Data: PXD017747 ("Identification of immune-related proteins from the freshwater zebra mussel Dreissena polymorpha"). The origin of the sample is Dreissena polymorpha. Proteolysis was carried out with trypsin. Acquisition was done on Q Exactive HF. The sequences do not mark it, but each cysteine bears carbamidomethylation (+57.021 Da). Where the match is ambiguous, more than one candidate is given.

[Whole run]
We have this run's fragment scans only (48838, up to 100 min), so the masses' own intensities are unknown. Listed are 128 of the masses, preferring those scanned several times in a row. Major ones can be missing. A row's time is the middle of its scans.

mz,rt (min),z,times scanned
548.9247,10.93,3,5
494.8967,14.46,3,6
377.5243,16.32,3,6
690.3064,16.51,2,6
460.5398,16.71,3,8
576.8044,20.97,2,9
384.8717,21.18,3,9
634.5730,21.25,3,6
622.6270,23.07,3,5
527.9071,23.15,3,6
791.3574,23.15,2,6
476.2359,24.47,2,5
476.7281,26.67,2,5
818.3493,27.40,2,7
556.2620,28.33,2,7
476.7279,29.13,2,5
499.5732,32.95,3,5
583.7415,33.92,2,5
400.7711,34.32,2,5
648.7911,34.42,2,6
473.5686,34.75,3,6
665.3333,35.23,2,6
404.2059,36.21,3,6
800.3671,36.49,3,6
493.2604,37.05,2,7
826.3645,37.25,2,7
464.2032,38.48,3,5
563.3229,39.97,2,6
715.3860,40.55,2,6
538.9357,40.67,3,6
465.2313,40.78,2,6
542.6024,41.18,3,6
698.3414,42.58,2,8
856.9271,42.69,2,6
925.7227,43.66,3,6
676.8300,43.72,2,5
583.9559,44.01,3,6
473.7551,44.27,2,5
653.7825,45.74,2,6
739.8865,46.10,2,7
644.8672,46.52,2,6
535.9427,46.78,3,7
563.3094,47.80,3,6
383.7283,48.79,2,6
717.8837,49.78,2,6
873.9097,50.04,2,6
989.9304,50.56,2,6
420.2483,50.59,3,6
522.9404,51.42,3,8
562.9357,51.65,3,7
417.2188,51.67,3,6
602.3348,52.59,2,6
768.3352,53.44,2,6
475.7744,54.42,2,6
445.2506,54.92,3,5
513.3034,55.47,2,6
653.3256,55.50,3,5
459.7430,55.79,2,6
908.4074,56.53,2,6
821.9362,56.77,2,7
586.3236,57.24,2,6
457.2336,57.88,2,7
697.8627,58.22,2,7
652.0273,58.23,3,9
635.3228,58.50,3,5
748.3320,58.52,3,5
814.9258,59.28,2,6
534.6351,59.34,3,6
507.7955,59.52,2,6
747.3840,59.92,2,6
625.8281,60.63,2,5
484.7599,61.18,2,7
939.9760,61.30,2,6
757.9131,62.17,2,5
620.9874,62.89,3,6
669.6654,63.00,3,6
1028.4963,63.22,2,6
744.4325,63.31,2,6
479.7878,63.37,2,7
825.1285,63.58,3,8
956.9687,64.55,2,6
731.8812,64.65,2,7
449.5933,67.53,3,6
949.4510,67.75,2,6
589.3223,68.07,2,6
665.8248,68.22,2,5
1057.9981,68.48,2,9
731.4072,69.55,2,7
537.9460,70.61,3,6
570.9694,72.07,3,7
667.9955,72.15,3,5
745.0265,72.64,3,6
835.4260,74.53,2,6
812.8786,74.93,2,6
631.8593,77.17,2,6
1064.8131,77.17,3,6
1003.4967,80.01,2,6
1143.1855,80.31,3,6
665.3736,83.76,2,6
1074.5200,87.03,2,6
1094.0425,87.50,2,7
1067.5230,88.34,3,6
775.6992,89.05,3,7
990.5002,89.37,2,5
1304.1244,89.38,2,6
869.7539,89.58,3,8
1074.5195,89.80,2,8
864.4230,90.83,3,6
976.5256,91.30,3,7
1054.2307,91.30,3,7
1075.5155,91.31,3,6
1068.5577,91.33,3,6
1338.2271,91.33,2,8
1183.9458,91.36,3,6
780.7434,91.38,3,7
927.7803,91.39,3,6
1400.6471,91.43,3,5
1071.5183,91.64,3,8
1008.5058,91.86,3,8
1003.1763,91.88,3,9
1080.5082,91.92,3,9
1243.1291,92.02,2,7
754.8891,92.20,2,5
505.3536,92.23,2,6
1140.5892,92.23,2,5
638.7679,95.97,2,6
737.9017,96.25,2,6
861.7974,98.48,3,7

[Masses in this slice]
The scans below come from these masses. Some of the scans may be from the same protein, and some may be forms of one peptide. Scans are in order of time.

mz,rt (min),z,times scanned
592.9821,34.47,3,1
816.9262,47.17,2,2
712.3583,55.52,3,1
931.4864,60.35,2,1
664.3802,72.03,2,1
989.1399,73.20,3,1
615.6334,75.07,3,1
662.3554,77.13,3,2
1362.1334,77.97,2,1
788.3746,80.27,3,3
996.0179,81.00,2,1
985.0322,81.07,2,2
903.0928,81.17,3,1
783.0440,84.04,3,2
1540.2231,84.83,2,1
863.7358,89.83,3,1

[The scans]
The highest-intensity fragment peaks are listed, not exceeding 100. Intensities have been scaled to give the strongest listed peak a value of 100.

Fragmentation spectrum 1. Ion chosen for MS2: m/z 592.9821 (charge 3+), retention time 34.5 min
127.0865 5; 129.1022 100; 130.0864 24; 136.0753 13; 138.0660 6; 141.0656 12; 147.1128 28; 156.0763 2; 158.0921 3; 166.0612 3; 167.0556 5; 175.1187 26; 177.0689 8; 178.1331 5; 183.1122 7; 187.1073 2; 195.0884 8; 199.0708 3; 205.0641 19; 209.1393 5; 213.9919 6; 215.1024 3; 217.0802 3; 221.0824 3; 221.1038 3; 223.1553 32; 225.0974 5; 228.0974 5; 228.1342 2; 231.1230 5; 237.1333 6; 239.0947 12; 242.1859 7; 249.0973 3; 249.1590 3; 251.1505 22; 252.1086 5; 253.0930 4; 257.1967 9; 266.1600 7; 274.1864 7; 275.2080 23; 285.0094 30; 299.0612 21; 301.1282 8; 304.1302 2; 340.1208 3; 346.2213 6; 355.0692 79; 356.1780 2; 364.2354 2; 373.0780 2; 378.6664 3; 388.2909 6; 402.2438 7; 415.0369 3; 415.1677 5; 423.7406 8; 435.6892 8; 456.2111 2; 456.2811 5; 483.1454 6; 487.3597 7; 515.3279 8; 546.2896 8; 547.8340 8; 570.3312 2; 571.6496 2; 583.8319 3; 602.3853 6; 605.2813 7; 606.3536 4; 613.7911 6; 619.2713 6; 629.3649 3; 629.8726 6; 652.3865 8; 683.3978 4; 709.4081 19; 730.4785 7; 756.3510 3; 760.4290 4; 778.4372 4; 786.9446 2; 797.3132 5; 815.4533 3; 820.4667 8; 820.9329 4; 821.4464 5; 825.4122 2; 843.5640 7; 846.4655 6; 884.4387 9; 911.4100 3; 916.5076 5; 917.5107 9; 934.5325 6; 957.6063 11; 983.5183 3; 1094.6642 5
Likeliest peptide: M[+15.9949]GSEVYHNLKDVIKK (prob. 0.99)
Ion assignments:
129.1022	y1-H2O
130.0864	y1-NH3
136.0753	Y immonium
141.0656	b2-CH4SO
147.1128	y1
177.0689	a2
205.0641	b2
228.0974	b3-CH4SO
257.1967	y2-H2O
275.2080	y2
388.2909	y3
456.2111	b5-CH4SO
456.2811	internal-LKDV
487.3597	y4
547.8340	y9++
571.6496	prec-CH4SO+++
602.3853	y5
619.2713	b6-CH4SO
629.3649	y10++
730.4785	y6
778.4372	y13-NH3++
786.9446	y13++
815.4533	y14++
843.5640	y7
957.6063	y8
1094.6642	y9

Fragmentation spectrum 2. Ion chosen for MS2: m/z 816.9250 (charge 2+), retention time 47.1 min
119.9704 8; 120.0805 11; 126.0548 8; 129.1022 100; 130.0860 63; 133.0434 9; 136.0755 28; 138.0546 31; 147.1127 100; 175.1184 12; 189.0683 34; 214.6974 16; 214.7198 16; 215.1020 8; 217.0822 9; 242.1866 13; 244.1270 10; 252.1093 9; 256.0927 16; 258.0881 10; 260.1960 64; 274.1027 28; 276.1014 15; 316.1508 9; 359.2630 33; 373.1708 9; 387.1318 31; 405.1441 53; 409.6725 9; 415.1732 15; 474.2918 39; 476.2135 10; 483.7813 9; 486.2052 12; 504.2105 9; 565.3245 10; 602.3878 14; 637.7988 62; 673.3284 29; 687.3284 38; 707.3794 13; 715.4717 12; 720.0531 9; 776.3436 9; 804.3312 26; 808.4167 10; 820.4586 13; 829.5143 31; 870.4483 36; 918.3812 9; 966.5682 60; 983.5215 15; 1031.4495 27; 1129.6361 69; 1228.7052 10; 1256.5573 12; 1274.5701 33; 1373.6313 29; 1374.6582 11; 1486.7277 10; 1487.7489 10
Likeliest peptide: MGSEVYHNLKDVIK (prob. 0.99)
Ion assignments:
129.1022	y1-H2O
130.0860	y1-NH3
136.0755	Y immonium
147.1127	y1
189.0683	b2
215.1020	internal-DV
217.0822	internal-SE
242.1866	y2-H2O
244.1270	internal-KD
252.1093	internal-HN
256.0927	internal-GSE-H2O
258.0881	b3-H2O
260.1960	y2
274.1027	internal-GSE
276.1014	b3
316.1508	internal-SEV
359.2630	y3
373.1708	internal-GSEV
387.1318	b4-H2O
405.1441	b4
415.1732	internal-YHN
474.2918	y4
476.2135	a5
483.7813	y8++
486.2052	b5-H2O
504.2105	b5
565.3245	y9++
602.3878	y5
637.7988	b11++
687.3284	b12++
715.4717	y6
776.3436	a7
804.3312	b7
808.4167	prec-NH3++
829.5143	y7
918.3812	b8
966.5682	y8
1031.4495	b9
1129.6361	y9
1228.7052	y10
1256.5573	b11-H2O
1274.5701	b11
1373.6313	b12
1486.7277	b13

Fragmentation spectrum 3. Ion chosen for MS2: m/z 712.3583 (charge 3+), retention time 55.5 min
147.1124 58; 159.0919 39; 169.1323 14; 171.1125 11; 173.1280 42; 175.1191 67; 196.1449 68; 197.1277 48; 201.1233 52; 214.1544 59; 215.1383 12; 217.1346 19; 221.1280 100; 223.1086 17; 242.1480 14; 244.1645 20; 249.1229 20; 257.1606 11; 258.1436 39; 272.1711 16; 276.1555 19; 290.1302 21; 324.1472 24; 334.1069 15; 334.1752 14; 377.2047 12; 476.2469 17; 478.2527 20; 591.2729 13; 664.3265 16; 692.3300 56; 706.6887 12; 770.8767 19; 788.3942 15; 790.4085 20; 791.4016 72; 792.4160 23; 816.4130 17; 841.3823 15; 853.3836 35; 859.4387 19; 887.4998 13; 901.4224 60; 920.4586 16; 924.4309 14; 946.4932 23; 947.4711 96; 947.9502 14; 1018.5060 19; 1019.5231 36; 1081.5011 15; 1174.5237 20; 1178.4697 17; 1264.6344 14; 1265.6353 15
Likeliest peptide: QIFDSRGNPTVEVDVTTEK (prob. 0.99)
Ion assignments:
147.1124	y1
214.1544	a2
242.1480	b2
258.1436	y2-H2O
276.1555	y2
377.2047	y3
478.2527	y4
591.2729	b5
664.3265	b12-NH3++
706.6887	prec-NH3+++
770.8767	b14-H2O++
791.4016	y7
816.4130	y15++
901.4224	b8-NH3
920.4586	y8
947.4711	y17++
1019.5231	y9

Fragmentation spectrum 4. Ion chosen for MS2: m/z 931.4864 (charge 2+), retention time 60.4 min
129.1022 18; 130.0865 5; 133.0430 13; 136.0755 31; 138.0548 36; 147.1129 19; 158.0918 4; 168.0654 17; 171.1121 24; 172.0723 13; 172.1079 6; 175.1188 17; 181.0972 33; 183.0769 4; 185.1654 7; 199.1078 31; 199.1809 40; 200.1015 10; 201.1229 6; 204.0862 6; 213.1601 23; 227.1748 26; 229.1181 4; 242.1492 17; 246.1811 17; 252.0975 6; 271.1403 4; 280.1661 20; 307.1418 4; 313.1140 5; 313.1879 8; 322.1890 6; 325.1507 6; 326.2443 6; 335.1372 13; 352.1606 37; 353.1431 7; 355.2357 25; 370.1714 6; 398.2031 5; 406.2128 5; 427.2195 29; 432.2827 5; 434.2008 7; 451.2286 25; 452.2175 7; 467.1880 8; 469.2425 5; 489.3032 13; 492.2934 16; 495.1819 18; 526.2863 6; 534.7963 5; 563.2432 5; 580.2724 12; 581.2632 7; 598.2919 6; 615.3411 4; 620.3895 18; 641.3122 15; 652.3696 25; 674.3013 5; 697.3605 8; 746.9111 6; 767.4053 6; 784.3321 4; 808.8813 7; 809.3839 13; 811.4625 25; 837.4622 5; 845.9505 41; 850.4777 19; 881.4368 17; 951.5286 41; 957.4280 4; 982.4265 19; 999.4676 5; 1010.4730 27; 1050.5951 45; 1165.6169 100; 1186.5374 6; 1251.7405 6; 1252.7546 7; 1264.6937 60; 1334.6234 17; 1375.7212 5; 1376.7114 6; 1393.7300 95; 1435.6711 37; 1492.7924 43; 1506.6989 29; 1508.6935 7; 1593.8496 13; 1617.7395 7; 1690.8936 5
Likeliest peptide: GNPTVEVDVTTEKGLFR (prob. 0.99)
Ion assignments:
158.0918	y1-NH3
171.1121	internal-GL
172.0723	b2
175.1188	y1
181.0972	internal-PT-H2O
199.1078	internal-PT
201.1229	internal-TV
229.1181	internal-VE
252.0975	b3-NH3
322.1890	y2
352.1606	b4-H2O
353.1431	b4-NH3
370.1714	b4
427.2195	internal-PTVE
451.2286	b5-H2O
452.2175	b5-NH3
469.2425	b5
492.2934	y4
526.2863	internal-PTVEV
580.2724	b6-H2O
581.2632	b6-NH3
598.2919	b6
620.3895	y5
641.3122	internal-PTVEVD
697.3605	b7
746.9111	y13++
845.9505	y15++
850.4777	y7
951.5286	y8
1050.5951	y9
1165.6169	y10
1264.6937	y11
1375.7212	y12-H2O
1376.7114	y12-NH3
1393.7300	y12
1492.7924	y13
1593.8496	y14
1690.8936	y15

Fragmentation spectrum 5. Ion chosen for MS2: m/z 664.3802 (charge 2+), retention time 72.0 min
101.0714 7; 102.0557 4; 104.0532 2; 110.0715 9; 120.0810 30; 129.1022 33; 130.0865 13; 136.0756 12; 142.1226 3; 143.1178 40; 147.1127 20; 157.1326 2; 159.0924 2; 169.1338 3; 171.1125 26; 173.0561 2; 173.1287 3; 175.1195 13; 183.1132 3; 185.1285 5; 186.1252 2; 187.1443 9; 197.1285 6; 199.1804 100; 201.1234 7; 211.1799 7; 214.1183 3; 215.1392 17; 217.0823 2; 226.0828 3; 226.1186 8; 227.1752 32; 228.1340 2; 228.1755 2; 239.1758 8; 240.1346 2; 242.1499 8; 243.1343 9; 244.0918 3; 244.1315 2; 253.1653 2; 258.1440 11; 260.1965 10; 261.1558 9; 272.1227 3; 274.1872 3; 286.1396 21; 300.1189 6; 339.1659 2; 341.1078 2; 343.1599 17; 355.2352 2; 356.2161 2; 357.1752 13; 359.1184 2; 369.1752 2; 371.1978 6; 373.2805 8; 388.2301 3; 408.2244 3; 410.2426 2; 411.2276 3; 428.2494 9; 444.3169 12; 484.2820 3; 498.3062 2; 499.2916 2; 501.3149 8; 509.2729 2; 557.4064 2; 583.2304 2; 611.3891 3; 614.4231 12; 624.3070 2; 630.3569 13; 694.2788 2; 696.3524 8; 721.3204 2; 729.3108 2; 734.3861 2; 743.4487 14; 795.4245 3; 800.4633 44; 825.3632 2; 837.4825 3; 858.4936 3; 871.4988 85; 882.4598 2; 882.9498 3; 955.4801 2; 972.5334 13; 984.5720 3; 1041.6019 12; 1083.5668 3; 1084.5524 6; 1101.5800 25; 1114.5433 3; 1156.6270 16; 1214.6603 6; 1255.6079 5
Likeliest peptide: ILENDEGLALLK (prob. 0.99)
Ion assignments:
102.0557	E immonium
129.1022	y1-H2O
130.0865	y1-NH3
147.1127	y1
199.1804	a2
227.1752	b2
242.1499	internal-GLA
260.1965	y2
339.1659	internal-LEN-H2O
341.1078	internal-END-H2O
355.2352	internal-GLAL
356.2161	b3
357.1752	internal-LEN
359.1184	internal-END
373.2805	y3
444.3169	y4
557.4064	y5
614.4231	y6
858.4936	y8
955.4801	b9
972.5334	y9
1083.5668	y10-H2O
1084.5524	y10-NH3
1101.5800	y10
1214.6603	y11

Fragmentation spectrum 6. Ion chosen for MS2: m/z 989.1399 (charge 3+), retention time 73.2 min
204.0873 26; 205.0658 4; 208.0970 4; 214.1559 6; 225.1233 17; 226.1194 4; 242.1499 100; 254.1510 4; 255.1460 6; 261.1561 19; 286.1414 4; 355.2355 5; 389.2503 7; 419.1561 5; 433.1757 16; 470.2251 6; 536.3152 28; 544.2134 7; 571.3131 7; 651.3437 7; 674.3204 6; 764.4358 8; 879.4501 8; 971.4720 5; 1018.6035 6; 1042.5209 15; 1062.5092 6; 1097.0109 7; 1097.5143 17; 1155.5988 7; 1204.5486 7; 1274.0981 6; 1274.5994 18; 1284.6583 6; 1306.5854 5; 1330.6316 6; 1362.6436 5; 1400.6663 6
Likeliest peptide: IQIGM[+15.9949]DVAASEFCKDELYDLDFKNK (prob. 0.99)
Ion assignments:
205.0658	internal-GM[+15.9949]
214.1559	a2
225.1233	b2-NH3
242.1499	b2
261.1561	y2
286.1414	internal-DVA
355.2355	b3
389.2503	y3
419.1561	internal-GM[+15.9949]DV
433.1757	internal-IGM[+15.9949]D
536.3152	y4
651.3437	y5
674.3204	b6
764.4358	y6
879.4501	y7
1042.5209	y8
1097.0109	y18++
1097.5143	y18++ isotope
1155.5988	y9
1284.6583	y10
1330.6316	y23-CH4SO++
1362.6436	y23++

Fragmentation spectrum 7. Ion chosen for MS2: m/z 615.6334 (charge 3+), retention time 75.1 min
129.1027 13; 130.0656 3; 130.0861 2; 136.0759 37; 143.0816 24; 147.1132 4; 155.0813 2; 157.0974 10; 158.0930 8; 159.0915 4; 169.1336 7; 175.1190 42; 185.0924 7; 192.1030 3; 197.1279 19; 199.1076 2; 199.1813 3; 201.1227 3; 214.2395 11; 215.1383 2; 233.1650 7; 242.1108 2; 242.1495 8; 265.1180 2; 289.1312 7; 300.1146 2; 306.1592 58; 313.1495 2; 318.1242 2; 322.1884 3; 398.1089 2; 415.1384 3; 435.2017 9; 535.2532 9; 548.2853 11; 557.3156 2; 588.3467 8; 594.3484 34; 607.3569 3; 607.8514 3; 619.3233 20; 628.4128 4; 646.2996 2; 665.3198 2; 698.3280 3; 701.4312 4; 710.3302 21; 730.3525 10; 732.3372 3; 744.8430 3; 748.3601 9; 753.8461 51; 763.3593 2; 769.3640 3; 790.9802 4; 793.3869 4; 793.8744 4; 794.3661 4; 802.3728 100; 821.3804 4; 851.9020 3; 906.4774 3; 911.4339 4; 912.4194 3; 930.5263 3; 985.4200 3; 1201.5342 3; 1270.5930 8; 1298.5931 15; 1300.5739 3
Likeliest peptide: none found

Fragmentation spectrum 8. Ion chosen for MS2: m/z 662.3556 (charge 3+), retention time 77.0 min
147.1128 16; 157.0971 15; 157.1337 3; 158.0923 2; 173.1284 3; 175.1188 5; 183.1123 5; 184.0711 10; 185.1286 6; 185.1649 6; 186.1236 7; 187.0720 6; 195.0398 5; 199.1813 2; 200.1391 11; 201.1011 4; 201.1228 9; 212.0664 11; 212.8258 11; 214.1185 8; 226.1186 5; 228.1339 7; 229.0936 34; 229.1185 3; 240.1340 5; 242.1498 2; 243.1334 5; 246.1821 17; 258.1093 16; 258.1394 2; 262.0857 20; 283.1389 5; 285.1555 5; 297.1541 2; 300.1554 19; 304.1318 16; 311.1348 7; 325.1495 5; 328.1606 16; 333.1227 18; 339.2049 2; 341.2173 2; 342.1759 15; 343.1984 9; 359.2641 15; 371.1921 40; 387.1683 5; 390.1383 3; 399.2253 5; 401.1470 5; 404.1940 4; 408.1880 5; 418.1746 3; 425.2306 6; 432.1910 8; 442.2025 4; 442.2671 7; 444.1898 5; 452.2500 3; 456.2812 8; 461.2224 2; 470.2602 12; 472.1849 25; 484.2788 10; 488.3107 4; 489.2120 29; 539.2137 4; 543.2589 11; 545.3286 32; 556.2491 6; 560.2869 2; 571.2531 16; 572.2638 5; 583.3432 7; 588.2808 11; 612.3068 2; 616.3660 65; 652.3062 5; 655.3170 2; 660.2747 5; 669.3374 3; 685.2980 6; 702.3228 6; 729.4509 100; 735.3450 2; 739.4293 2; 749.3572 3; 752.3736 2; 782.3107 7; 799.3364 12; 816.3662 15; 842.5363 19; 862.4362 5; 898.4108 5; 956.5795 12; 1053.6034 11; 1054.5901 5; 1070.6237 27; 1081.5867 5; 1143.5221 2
Likeliest peptide: GVM[+15.9949]NAVNNVNNIIAGELVK (prob. 0.99)
Ion assignments:
147.1128	y1
157.0971	b2
157.1337	internal-IA-CO
185.1286	internal-IA
186.1236	internal-VN-CO
187.0720	internal-GE
200.1391	internal-NI-CO
214.1185	internal-VN
228.1339	internal-NI
229.0936	internal-NN
240.1340	b3-CH4SO
242.1498	internal-IAG
243.1334	internal-EL
246.1821	y2
258.1093	internal-AGE
262.0857	internal-M[+15.9949]N
285.1555	internal-NAV
300.1554	internal-GEL
304.1318	b3
328.1606	internal-VNN
333.1227	internal-M[+15.9949]NA
341.2173	internal-NII
342.1759	internal-NNI
359.2641	y3
371.1921	internal-IAGE
399.2253	internal-GELV
401.1470	b4-NH3
418.1746	b4
432.1910	internal-VM[+15.9949]NA
442.2025	internal-NNVN
472.1849	b5-NH3
488.3107	y4
489.2120	b5
545.3286	y5
560.2869	a6
571.2531	b6-NH3
588.2808	b6
616.3660	y6
685.2980	b7-NH3
702.3228	b7
729.4509	y7
752.3736	b8-CH4SO
799.3364	b8-NH3
816.3662	b8
842.5363	y8
898.4108	b9-NH3
956.5795	y9
1070.6237	y10
1143.5221	b11

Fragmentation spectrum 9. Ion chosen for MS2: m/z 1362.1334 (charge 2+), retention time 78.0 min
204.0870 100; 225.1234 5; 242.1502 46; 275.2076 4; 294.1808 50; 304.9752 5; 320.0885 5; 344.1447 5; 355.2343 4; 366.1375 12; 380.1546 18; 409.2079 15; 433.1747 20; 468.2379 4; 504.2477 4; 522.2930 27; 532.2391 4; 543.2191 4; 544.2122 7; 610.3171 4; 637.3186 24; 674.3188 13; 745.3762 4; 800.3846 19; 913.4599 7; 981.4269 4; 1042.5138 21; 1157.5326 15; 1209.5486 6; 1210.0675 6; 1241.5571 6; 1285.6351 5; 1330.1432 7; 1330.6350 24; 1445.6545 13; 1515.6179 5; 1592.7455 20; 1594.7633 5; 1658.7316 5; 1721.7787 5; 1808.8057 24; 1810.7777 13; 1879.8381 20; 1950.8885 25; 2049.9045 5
Compared with scan 6, this peptide measures about 242.15 Da lighter. Shared peaks include scan 6's b2, b3 and b6. Moved by the same mass: scan 6's y5 to 409.2079 (y3 here), y6 to 522.2930 (y4 here), y7 to 637.3186 (y5 here), y8 to 800.3846 (y6 here), y9 to 913.4599 (y7 here).
Likeliest peptide: IQIGM[+15.9949]DVAASEFCKDELYDLDFK (prob. 0.99)
Ion assignments:
225.1234	b2-NH3
242.1502	b2
294.1808	y2
320.0885	internal-GM[+15.9949]D
344.1447	internal-DLD
355.2343	b3
409.2079	y3
433.1747	internal-IGM[+15.9949]D
522.2930	y4
610.3171	b6-CH4SO
637.3186	y5
674.3188	b6
800.3846	y6
913.4599	y7
1042.5138	y8
1157.5326	y9
1241.5571	y21++
1285.6351	y10
1330.1432	prec-CH4SO++
1445.6545	y11
1592.7455	y12
1721.7787	y13
1808.8057	y14
1810.7777	b16
1879.8381	y15
1950.8885	y16

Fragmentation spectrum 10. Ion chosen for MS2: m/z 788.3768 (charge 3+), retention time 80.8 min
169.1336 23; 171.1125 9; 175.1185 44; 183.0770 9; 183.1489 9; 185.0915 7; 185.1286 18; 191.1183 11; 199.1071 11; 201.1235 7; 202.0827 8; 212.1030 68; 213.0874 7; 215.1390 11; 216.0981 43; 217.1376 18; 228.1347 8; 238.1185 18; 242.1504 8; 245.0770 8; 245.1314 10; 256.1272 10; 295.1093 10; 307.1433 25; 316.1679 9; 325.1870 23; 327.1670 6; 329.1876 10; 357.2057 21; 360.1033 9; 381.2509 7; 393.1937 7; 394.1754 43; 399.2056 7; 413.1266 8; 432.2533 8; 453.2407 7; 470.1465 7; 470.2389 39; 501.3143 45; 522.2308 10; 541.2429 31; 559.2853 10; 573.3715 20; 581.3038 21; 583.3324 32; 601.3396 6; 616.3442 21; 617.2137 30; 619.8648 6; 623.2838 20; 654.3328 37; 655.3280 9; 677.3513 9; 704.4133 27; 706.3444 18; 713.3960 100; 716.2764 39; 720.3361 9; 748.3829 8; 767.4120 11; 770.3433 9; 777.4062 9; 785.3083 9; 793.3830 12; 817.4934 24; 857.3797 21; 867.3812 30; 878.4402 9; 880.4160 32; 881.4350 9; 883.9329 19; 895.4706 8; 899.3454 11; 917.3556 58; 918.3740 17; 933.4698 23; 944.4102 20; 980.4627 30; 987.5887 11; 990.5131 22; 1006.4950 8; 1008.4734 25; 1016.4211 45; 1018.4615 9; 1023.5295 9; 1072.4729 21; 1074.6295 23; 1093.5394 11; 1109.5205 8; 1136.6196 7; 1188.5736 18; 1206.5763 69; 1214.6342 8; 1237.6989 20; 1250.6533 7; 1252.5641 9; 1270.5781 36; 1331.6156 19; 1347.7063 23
Likeliest peptide: LAMQEFM[+15.9949]ILPTGASSFTEAM[+15.9949]R (prob. 0.99)
Ion assignments:
175.1185	y1
185.1286	b2
316.1679	b3
393.1937	y3
522.2308	y4
559.2853	y5-CH4SO
623.2838	y5
720.3361	b6
770.3433	y6
793.3830	y7-CH4SO
857.3797	y7
867.3812	b7
880.4160	y8-CH4SO
944.4102	y8
980.4627	b8
1008.4734	y10-CH4SO
1072.4729	y10
1093.5394	b9
1109.5205	y11-CH4SO
1206.5763	y12-CH4SO
1252.5641	y12-H2O
1270.5781	y12
1331.6156	b12-NH3

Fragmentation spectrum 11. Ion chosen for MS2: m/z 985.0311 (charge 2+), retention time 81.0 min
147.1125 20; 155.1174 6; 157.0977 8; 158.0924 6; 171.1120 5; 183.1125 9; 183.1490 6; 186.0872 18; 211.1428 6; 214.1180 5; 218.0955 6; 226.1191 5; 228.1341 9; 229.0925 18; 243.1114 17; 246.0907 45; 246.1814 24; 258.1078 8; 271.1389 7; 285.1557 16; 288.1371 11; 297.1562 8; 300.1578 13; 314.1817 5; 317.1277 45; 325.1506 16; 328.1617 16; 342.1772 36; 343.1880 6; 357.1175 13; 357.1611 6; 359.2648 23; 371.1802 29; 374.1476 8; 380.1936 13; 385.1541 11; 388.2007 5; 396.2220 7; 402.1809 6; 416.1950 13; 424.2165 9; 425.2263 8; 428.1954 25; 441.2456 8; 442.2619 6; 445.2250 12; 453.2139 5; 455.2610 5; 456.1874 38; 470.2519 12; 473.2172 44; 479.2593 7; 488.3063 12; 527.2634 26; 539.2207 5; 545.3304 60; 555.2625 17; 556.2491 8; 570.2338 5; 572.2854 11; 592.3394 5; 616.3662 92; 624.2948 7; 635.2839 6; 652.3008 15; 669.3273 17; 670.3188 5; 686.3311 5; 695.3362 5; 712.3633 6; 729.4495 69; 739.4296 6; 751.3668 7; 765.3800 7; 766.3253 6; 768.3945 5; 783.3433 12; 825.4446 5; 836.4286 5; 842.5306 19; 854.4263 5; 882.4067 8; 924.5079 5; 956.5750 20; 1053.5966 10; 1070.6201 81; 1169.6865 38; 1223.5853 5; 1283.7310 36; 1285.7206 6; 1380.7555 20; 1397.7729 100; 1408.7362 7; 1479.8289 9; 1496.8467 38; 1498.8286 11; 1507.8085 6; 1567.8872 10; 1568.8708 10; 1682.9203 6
Relative to scan 8, the neutral mass is about 16.00 Da lighter. Shared peaks include that scan's y3, y4, y5, y6, y7, y8, y9 and y10. Moved by the same mass: scan 8's b3 to 288.1371, b4 to 402.1809, b5 to 473.2172, b6 to 572.2854, b7 to 686.3311.
Likeliest peptide: GVMNAVNNVNNIIAGELVK (prob. 0.99)
Ion assignments:
147.1125	y1
157.0977	b2
158.0924	internal-NA-CO
171.1120	internal-AV
186.0872	internal-NA
214.1180	internal-VN
218.0955	internal-MN-CO
228.1341	internal-NI
229.0925	internal-NN
246.0907	internal-MN
246.1814	y2
258.1078	internal-AGE
285.1557	internal-NAV
288.1371	b3
300.1578	internal-GEL
317.1277	internal-MNA
328.1617	internal-VNN
342.1772	internal-NNI
359.2648	y3
385.1541	b4-NH3
402.1809	b4
416.1950	internal-VMNA
441.2456	internal-VNNI
445.2250	a5
455.2610	internal-NNII
456.1874	b5-NH3
473.2172	b5
488.3063	y4
545.3304	y5
555.2625	b6-NH3
572.2854	b6
616.3662	y6
686.3311	b7
729.4495	y7
783.3433	b8-NH3
842.5306	y8
882.4067	b9-NH3
956.5750	y9
1053.5966	y10-NH3
1070.6201	y10
1169.6865	y11
1223.5853	b12-NH3
1283.7310	y12
1380.7555	y13-NH3
1397.7729	y13
1496.8467	y14
1567.8872	y15

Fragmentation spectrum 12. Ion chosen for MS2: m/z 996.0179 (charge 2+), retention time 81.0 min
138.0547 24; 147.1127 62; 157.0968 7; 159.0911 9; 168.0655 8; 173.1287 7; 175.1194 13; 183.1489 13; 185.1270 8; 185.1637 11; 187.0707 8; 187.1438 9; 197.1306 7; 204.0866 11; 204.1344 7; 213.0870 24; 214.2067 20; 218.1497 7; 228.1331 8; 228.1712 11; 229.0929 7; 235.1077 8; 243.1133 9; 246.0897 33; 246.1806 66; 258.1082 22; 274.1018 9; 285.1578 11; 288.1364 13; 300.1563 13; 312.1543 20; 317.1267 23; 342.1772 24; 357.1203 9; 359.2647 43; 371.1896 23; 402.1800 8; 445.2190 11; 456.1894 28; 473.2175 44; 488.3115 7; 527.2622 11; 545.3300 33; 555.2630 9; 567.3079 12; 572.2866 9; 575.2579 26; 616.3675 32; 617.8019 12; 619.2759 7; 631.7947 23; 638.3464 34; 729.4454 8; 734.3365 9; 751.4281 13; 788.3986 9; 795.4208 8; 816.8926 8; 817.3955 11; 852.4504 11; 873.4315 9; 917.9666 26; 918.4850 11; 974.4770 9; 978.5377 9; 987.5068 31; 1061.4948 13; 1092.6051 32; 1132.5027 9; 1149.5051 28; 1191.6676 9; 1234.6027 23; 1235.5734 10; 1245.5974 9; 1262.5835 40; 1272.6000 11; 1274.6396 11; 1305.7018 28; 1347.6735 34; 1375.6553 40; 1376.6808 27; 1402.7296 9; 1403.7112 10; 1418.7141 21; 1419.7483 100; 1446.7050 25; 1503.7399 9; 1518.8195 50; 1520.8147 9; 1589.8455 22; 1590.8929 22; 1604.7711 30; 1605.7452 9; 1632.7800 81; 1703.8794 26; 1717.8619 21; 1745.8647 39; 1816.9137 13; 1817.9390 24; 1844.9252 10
Likeliest peptide: unassigned

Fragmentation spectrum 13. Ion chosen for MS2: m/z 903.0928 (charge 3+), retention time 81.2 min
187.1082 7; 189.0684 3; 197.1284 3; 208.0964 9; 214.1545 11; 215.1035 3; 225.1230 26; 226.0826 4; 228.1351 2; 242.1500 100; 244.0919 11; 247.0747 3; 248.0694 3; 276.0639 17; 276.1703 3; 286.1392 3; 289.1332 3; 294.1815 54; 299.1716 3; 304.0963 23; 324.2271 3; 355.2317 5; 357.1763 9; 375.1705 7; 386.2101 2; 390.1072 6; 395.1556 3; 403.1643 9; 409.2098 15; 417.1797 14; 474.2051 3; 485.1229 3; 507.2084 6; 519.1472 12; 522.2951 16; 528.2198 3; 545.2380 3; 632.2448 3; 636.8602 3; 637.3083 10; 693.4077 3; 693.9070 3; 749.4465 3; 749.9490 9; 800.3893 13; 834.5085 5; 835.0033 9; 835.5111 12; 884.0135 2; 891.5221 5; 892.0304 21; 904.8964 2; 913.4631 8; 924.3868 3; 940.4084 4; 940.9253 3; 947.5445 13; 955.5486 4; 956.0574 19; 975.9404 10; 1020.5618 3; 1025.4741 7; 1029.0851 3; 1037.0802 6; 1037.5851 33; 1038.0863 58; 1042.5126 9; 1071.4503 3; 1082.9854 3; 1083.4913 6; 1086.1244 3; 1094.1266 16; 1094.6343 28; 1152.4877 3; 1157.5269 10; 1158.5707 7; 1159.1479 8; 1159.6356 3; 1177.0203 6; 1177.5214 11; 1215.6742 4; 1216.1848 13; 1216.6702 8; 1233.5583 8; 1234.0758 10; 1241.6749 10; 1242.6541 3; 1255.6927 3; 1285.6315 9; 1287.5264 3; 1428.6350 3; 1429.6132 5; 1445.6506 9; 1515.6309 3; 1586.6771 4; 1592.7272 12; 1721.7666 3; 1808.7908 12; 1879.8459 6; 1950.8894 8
Against scan 9, the neutral mass is about 16.00 Da lighter. The peaks in common include that scan's y9, y10, y11, y12, y13, y14, y15 and y16. Shifted by that mass, divided by the ion's charge: scan 9's y21++ to 1233.5583.
Likeliest peptide: IQIGMDVAASEFCKDELYDLDFK (prob. 0.99)
Ion assignments:
187.1082	internal-DV-CO
189.0684	internal-GM
214.1545	a2
215.1035	internal-DV
225.1230	b2-NH3
242.1500	b2
247.0747	internal-MD
276.1703	y2-H2O
286.1392	internal-DVA
289.1332	internal-CK
294.1815	y2
299.1716	internal-QIG
304.0963	internal-GMD
355.2317	b3
357.1763	internal-DVAA
403.1643	internal-GMDV
409.2098	y3
417.1797	internal-IGMD
507.2084	internal-YDLD
522.2951	y4
637.3083	y5
800.3893	y6
904.8964	y14++
913.4631	y7
940.4084	y15++
975.9404	y16++
1025.4741	y17++
1042.5126	y8
1082.9854	y18++
1083.4913	y18++ isotope
1157.5269	y9
1177.0203	y20++
1177.5214	y20++ isotope
1233.5583	y21++
1285.6315	y10
1428.6350	y11-NH3
1445.6506	y11
1592.7272	y12
1721.7666	y13
1808.7908	y14
1879.8459	y15
1950.8894	y16

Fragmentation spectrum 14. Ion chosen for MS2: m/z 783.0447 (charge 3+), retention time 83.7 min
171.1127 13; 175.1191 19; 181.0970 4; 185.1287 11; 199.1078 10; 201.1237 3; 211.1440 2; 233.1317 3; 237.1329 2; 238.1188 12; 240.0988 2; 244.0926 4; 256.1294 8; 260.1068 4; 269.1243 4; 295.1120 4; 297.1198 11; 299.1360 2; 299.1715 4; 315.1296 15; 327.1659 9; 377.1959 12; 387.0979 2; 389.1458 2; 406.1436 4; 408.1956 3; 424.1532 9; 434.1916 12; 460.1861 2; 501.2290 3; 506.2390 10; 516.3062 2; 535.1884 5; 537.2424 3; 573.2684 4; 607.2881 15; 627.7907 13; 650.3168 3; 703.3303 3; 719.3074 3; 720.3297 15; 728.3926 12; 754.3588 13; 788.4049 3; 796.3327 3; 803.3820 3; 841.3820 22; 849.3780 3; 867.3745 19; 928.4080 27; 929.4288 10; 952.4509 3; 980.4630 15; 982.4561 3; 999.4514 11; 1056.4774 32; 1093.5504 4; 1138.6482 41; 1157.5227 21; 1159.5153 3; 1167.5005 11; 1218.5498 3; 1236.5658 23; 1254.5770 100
Against scan 10, the neutral mass is about 16.00 Da lighter. Shared peaks include that scan's b2, b6, b7, b8, b9 and y1. Shifted by that mass: that scan's y3 to 377.1959, y4 to 506.2390, y5 to 607.2881, y6 to 754.3588, y7 to 841.3820.
Likeliest peptide: LAMQEFM[+15.9949]ILPTGASSFTEAMR (prob. 0.98)
Ion assignments:
171.1127	internal-PT-CO
175.1191	y1
181.0970	internal-PT-H2O
185.1287	b2
199.1078	internal-PT
211.1440	internal-LP
238.1188	internal-PTG-H2O
256.1294	internal-PTG
260.1068	internal-MQ
295.1120	internal-FM[+15.9949]
327.1659	internal-PTGA
377.1959	y3
389.1458	internal-MQE
406.1436	internal-EFM[+15.9949]-H2O
408.1956	internal-FM[+15.9949]I
424.1532	internal-EFM[+15.9949]
460.1861	internal-AMQE
501.2290	internal-PTGASS
506.2390	y4
573.2684	b5
607.2881	y5
627.7907	y12++
720.3297	b6
754.3588	y6
841.3820	y7
867.3745	b7
928.4080	y8
952.4509	y17++
980.4630	b8
999.4514	y9
1056.4774	y10
1093.5504	b9
1157.5227	y11
1236.5658	y12-H2O
1254.5770	y12

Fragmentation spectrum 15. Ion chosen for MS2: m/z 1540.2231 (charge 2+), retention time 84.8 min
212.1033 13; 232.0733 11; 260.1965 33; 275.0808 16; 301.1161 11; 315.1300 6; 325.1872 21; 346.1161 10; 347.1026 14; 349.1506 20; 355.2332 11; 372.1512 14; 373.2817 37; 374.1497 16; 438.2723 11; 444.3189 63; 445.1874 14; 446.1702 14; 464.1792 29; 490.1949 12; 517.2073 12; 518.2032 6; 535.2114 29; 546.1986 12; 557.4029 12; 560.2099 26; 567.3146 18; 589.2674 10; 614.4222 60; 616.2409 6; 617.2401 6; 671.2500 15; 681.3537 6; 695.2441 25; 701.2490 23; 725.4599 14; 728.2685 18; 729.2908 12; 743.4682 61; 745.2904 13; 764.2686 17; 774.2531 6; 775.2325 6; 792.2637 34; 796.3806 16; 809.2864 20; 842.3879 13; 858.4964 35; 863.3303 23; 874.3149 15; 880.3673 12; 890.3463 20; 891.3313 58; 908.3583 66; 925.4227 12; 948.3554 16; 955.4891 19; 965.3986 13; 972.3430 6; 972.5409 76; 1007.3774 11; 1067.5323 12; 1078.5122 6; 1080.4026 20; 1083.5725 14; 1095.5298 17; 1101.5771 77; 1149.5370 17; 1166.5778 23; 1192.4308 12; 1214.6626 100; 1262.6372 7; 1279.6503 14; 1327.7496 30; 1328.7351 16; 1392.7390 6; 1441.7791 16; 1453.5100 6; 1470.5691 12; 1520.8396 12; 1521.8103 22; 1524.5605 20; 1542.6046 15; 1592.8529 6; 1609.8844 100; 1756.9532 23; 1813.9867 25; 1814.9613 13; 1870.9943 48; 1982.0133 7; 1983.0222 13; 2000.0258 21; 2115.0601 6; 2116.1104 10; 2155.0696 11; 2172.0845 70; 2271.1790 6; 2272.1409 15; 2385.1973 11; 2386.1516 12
Compared with scan 5, the neutral mass is about 1751.69 Da heavier. The peaks in common include scan 5's y3, y4, y5, y6, y8, y9, y10 and y11.
Likeliest peptide: YGQDACNVGDEGGFAPNILENDEGLALLK (prob. 0.99)
Ion assignments:
212.1033	internal-PN
232.0733	internal-AC
260.1965	y2
275.0808	internal-CN
301.1161	internal-GQD
315.1300	internal-QDA
325.1872	internal-PNI
346.1161	internal-ACN
347.1026	internal-DAC
349.1506	b3
355.2332	internal-GLAL
372.1512	internal-GQDA
373.2817	y3
374.1497	internal-CNV
438.2723	internal-PNIL
444.3189	y4
445.1874	internal-ACNV
446.1702	b4-H2O
464.1792	b4
517.2073	b5-H2O
535.2114	b5
557.4029	y5
567.3146	internal-PNILE
614.4222	y6
681.3537	internal-PNILEN
695.2441	b6
725.4599	y7-H2O
743.4682	y7
792.2637	b7-NH3
809.2864	b7
858.4964	y8
880.3673	a8
890.3463	b8-H2O
891.3313	b8-NH3
908.3583	b8
948.3554	b9-NH3
972.5409	y9
1080.4026	b10
1083.5725	y10-H2O
1101.5771	y10
1192.4308	b11-NH3
1214.6626	y11
1327.7496	y12
1441.7791	y13
1470.5691	b14
1520.8396	y14-H2O
1521.8103	y14-NH3
1524.5605	b15-NH3
1592.8529	y15-NH3
1609.8844	y15
1756.9532	y16
1813.9867	y17
1870.9943	y18
1982.0133	y19-H2O
1983.0222	y19-NH3
2000.0258	y19
2115.0601	y20
2155.0696	y21-NH3
2172.0845	y21
2271.1790	y22
2385.1973	y23

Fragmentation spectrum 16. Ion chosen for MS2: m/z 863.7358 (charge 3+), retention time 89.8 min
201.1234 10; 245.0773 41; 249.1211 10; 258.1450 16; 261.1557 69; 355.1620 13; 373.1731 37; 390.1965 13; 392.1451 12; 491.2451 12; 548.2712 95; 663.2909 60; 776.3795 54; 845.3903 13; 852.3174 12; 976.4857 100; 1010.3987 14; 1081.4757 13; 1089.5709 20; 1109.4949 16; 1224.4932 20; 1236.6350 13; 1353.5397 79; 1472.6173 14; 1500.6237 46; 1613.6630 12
Likeliest peptide: SGLDEADQTAVDEFLLSLDGTENK and a sodium ion in place of a proton (+21.982 Da), position not fixed by the fragments (prob. 0.90)
Ion assignments:
201.1234	internal-LS
245.0773	internal-DE
258.1450	b3
261.1557	y2
355.1620	b4-H2O
373.1731	b4
390.1965	y3
392.1451	internal-DEF
491.2451	y4
548.2712	y5
663.2909	y6
776.3795	y7
845.3903	y8-H2O
976.4857	y9
1010.3987	b10
1089.5709	y10
1224.4932	b12
1236.6350	y11
1353.5397	b13
1472.6173	a14
1500.6237	b14
1613.6630	b15

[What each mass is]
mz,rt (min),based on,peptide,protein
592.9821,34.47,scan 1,M[+15.9949]GSEVYHNLKDVIKK,Enolase (A0A9D4IQG2)
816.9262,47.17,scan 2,MGSEVYHNLKDVIK,Enolase (A0A9D4IQG2)
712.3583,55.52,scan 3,QIFDSRGNPTVEVDVTTEK,Enolase (A0A9D4IQG2)
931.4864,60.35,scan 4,GNPTVEVDVTTEKGLFR,Enolase (A0A9D4IQG2)
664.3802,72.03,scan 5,ILENDEGLALLK,Enolase (A0A9D4IQG2)
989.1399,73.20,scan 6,IQIGM[+15.9949]DVAASEFCKDELYDLDFKNK,Enolase (A0A9D4IQG2)
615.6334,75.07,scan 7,unknown,-
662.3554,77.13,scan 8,GVM[+15.9949]NAVNNVNNIIAGELVK,Enolase (A0A9D4IQG2)
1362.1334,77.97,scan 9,IQIGM[+15.9949]DVAASEFCKDELYDLDFK,Enolase (A0A9D4IQG2)
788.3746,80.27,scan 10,LAMQEFM[+15.9949]ILPTGASSFTEAM[+15.9949]R,Enolase (A0A9D4IQG2)
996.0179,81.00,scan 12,unknown,-
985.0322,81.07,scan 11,GVMNAVNNVNNIIAGELVK,Enolase (A0A9D4IQG2)
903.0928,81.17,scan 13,IQIGMDVAASEFCKDELYDLDFK,Enolase (A0A9D4IQG2)
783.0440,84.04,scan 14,LAMQEFM[+15.9949]ILPTGASSFTEAMR,Enolase (A0A9D4IQG2)
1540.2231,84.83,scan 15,YGQDACNVGDEGGFAPNILENDEGLALLK,Enolase (A0A9D4IQG2)
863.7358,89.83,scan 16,"SGLDEADQTAVDEFLLSLDGTENK and a sodium ion in place of a proton (+21.982 Da), position not fixed by the fragments",Enolase (A0A9D4IQG2)

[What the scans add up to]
- Scans 1, 2, 3, 4, 5, 6, 8, 9, 10, 11, 13, 14, 15 and 16: 11 peptides of Enolase (DPMN_159151, A0A9D4IQG2). These scans cover residues 10-32, 61-103, 163-198, 200-228 and 240-264 of its 436 residues.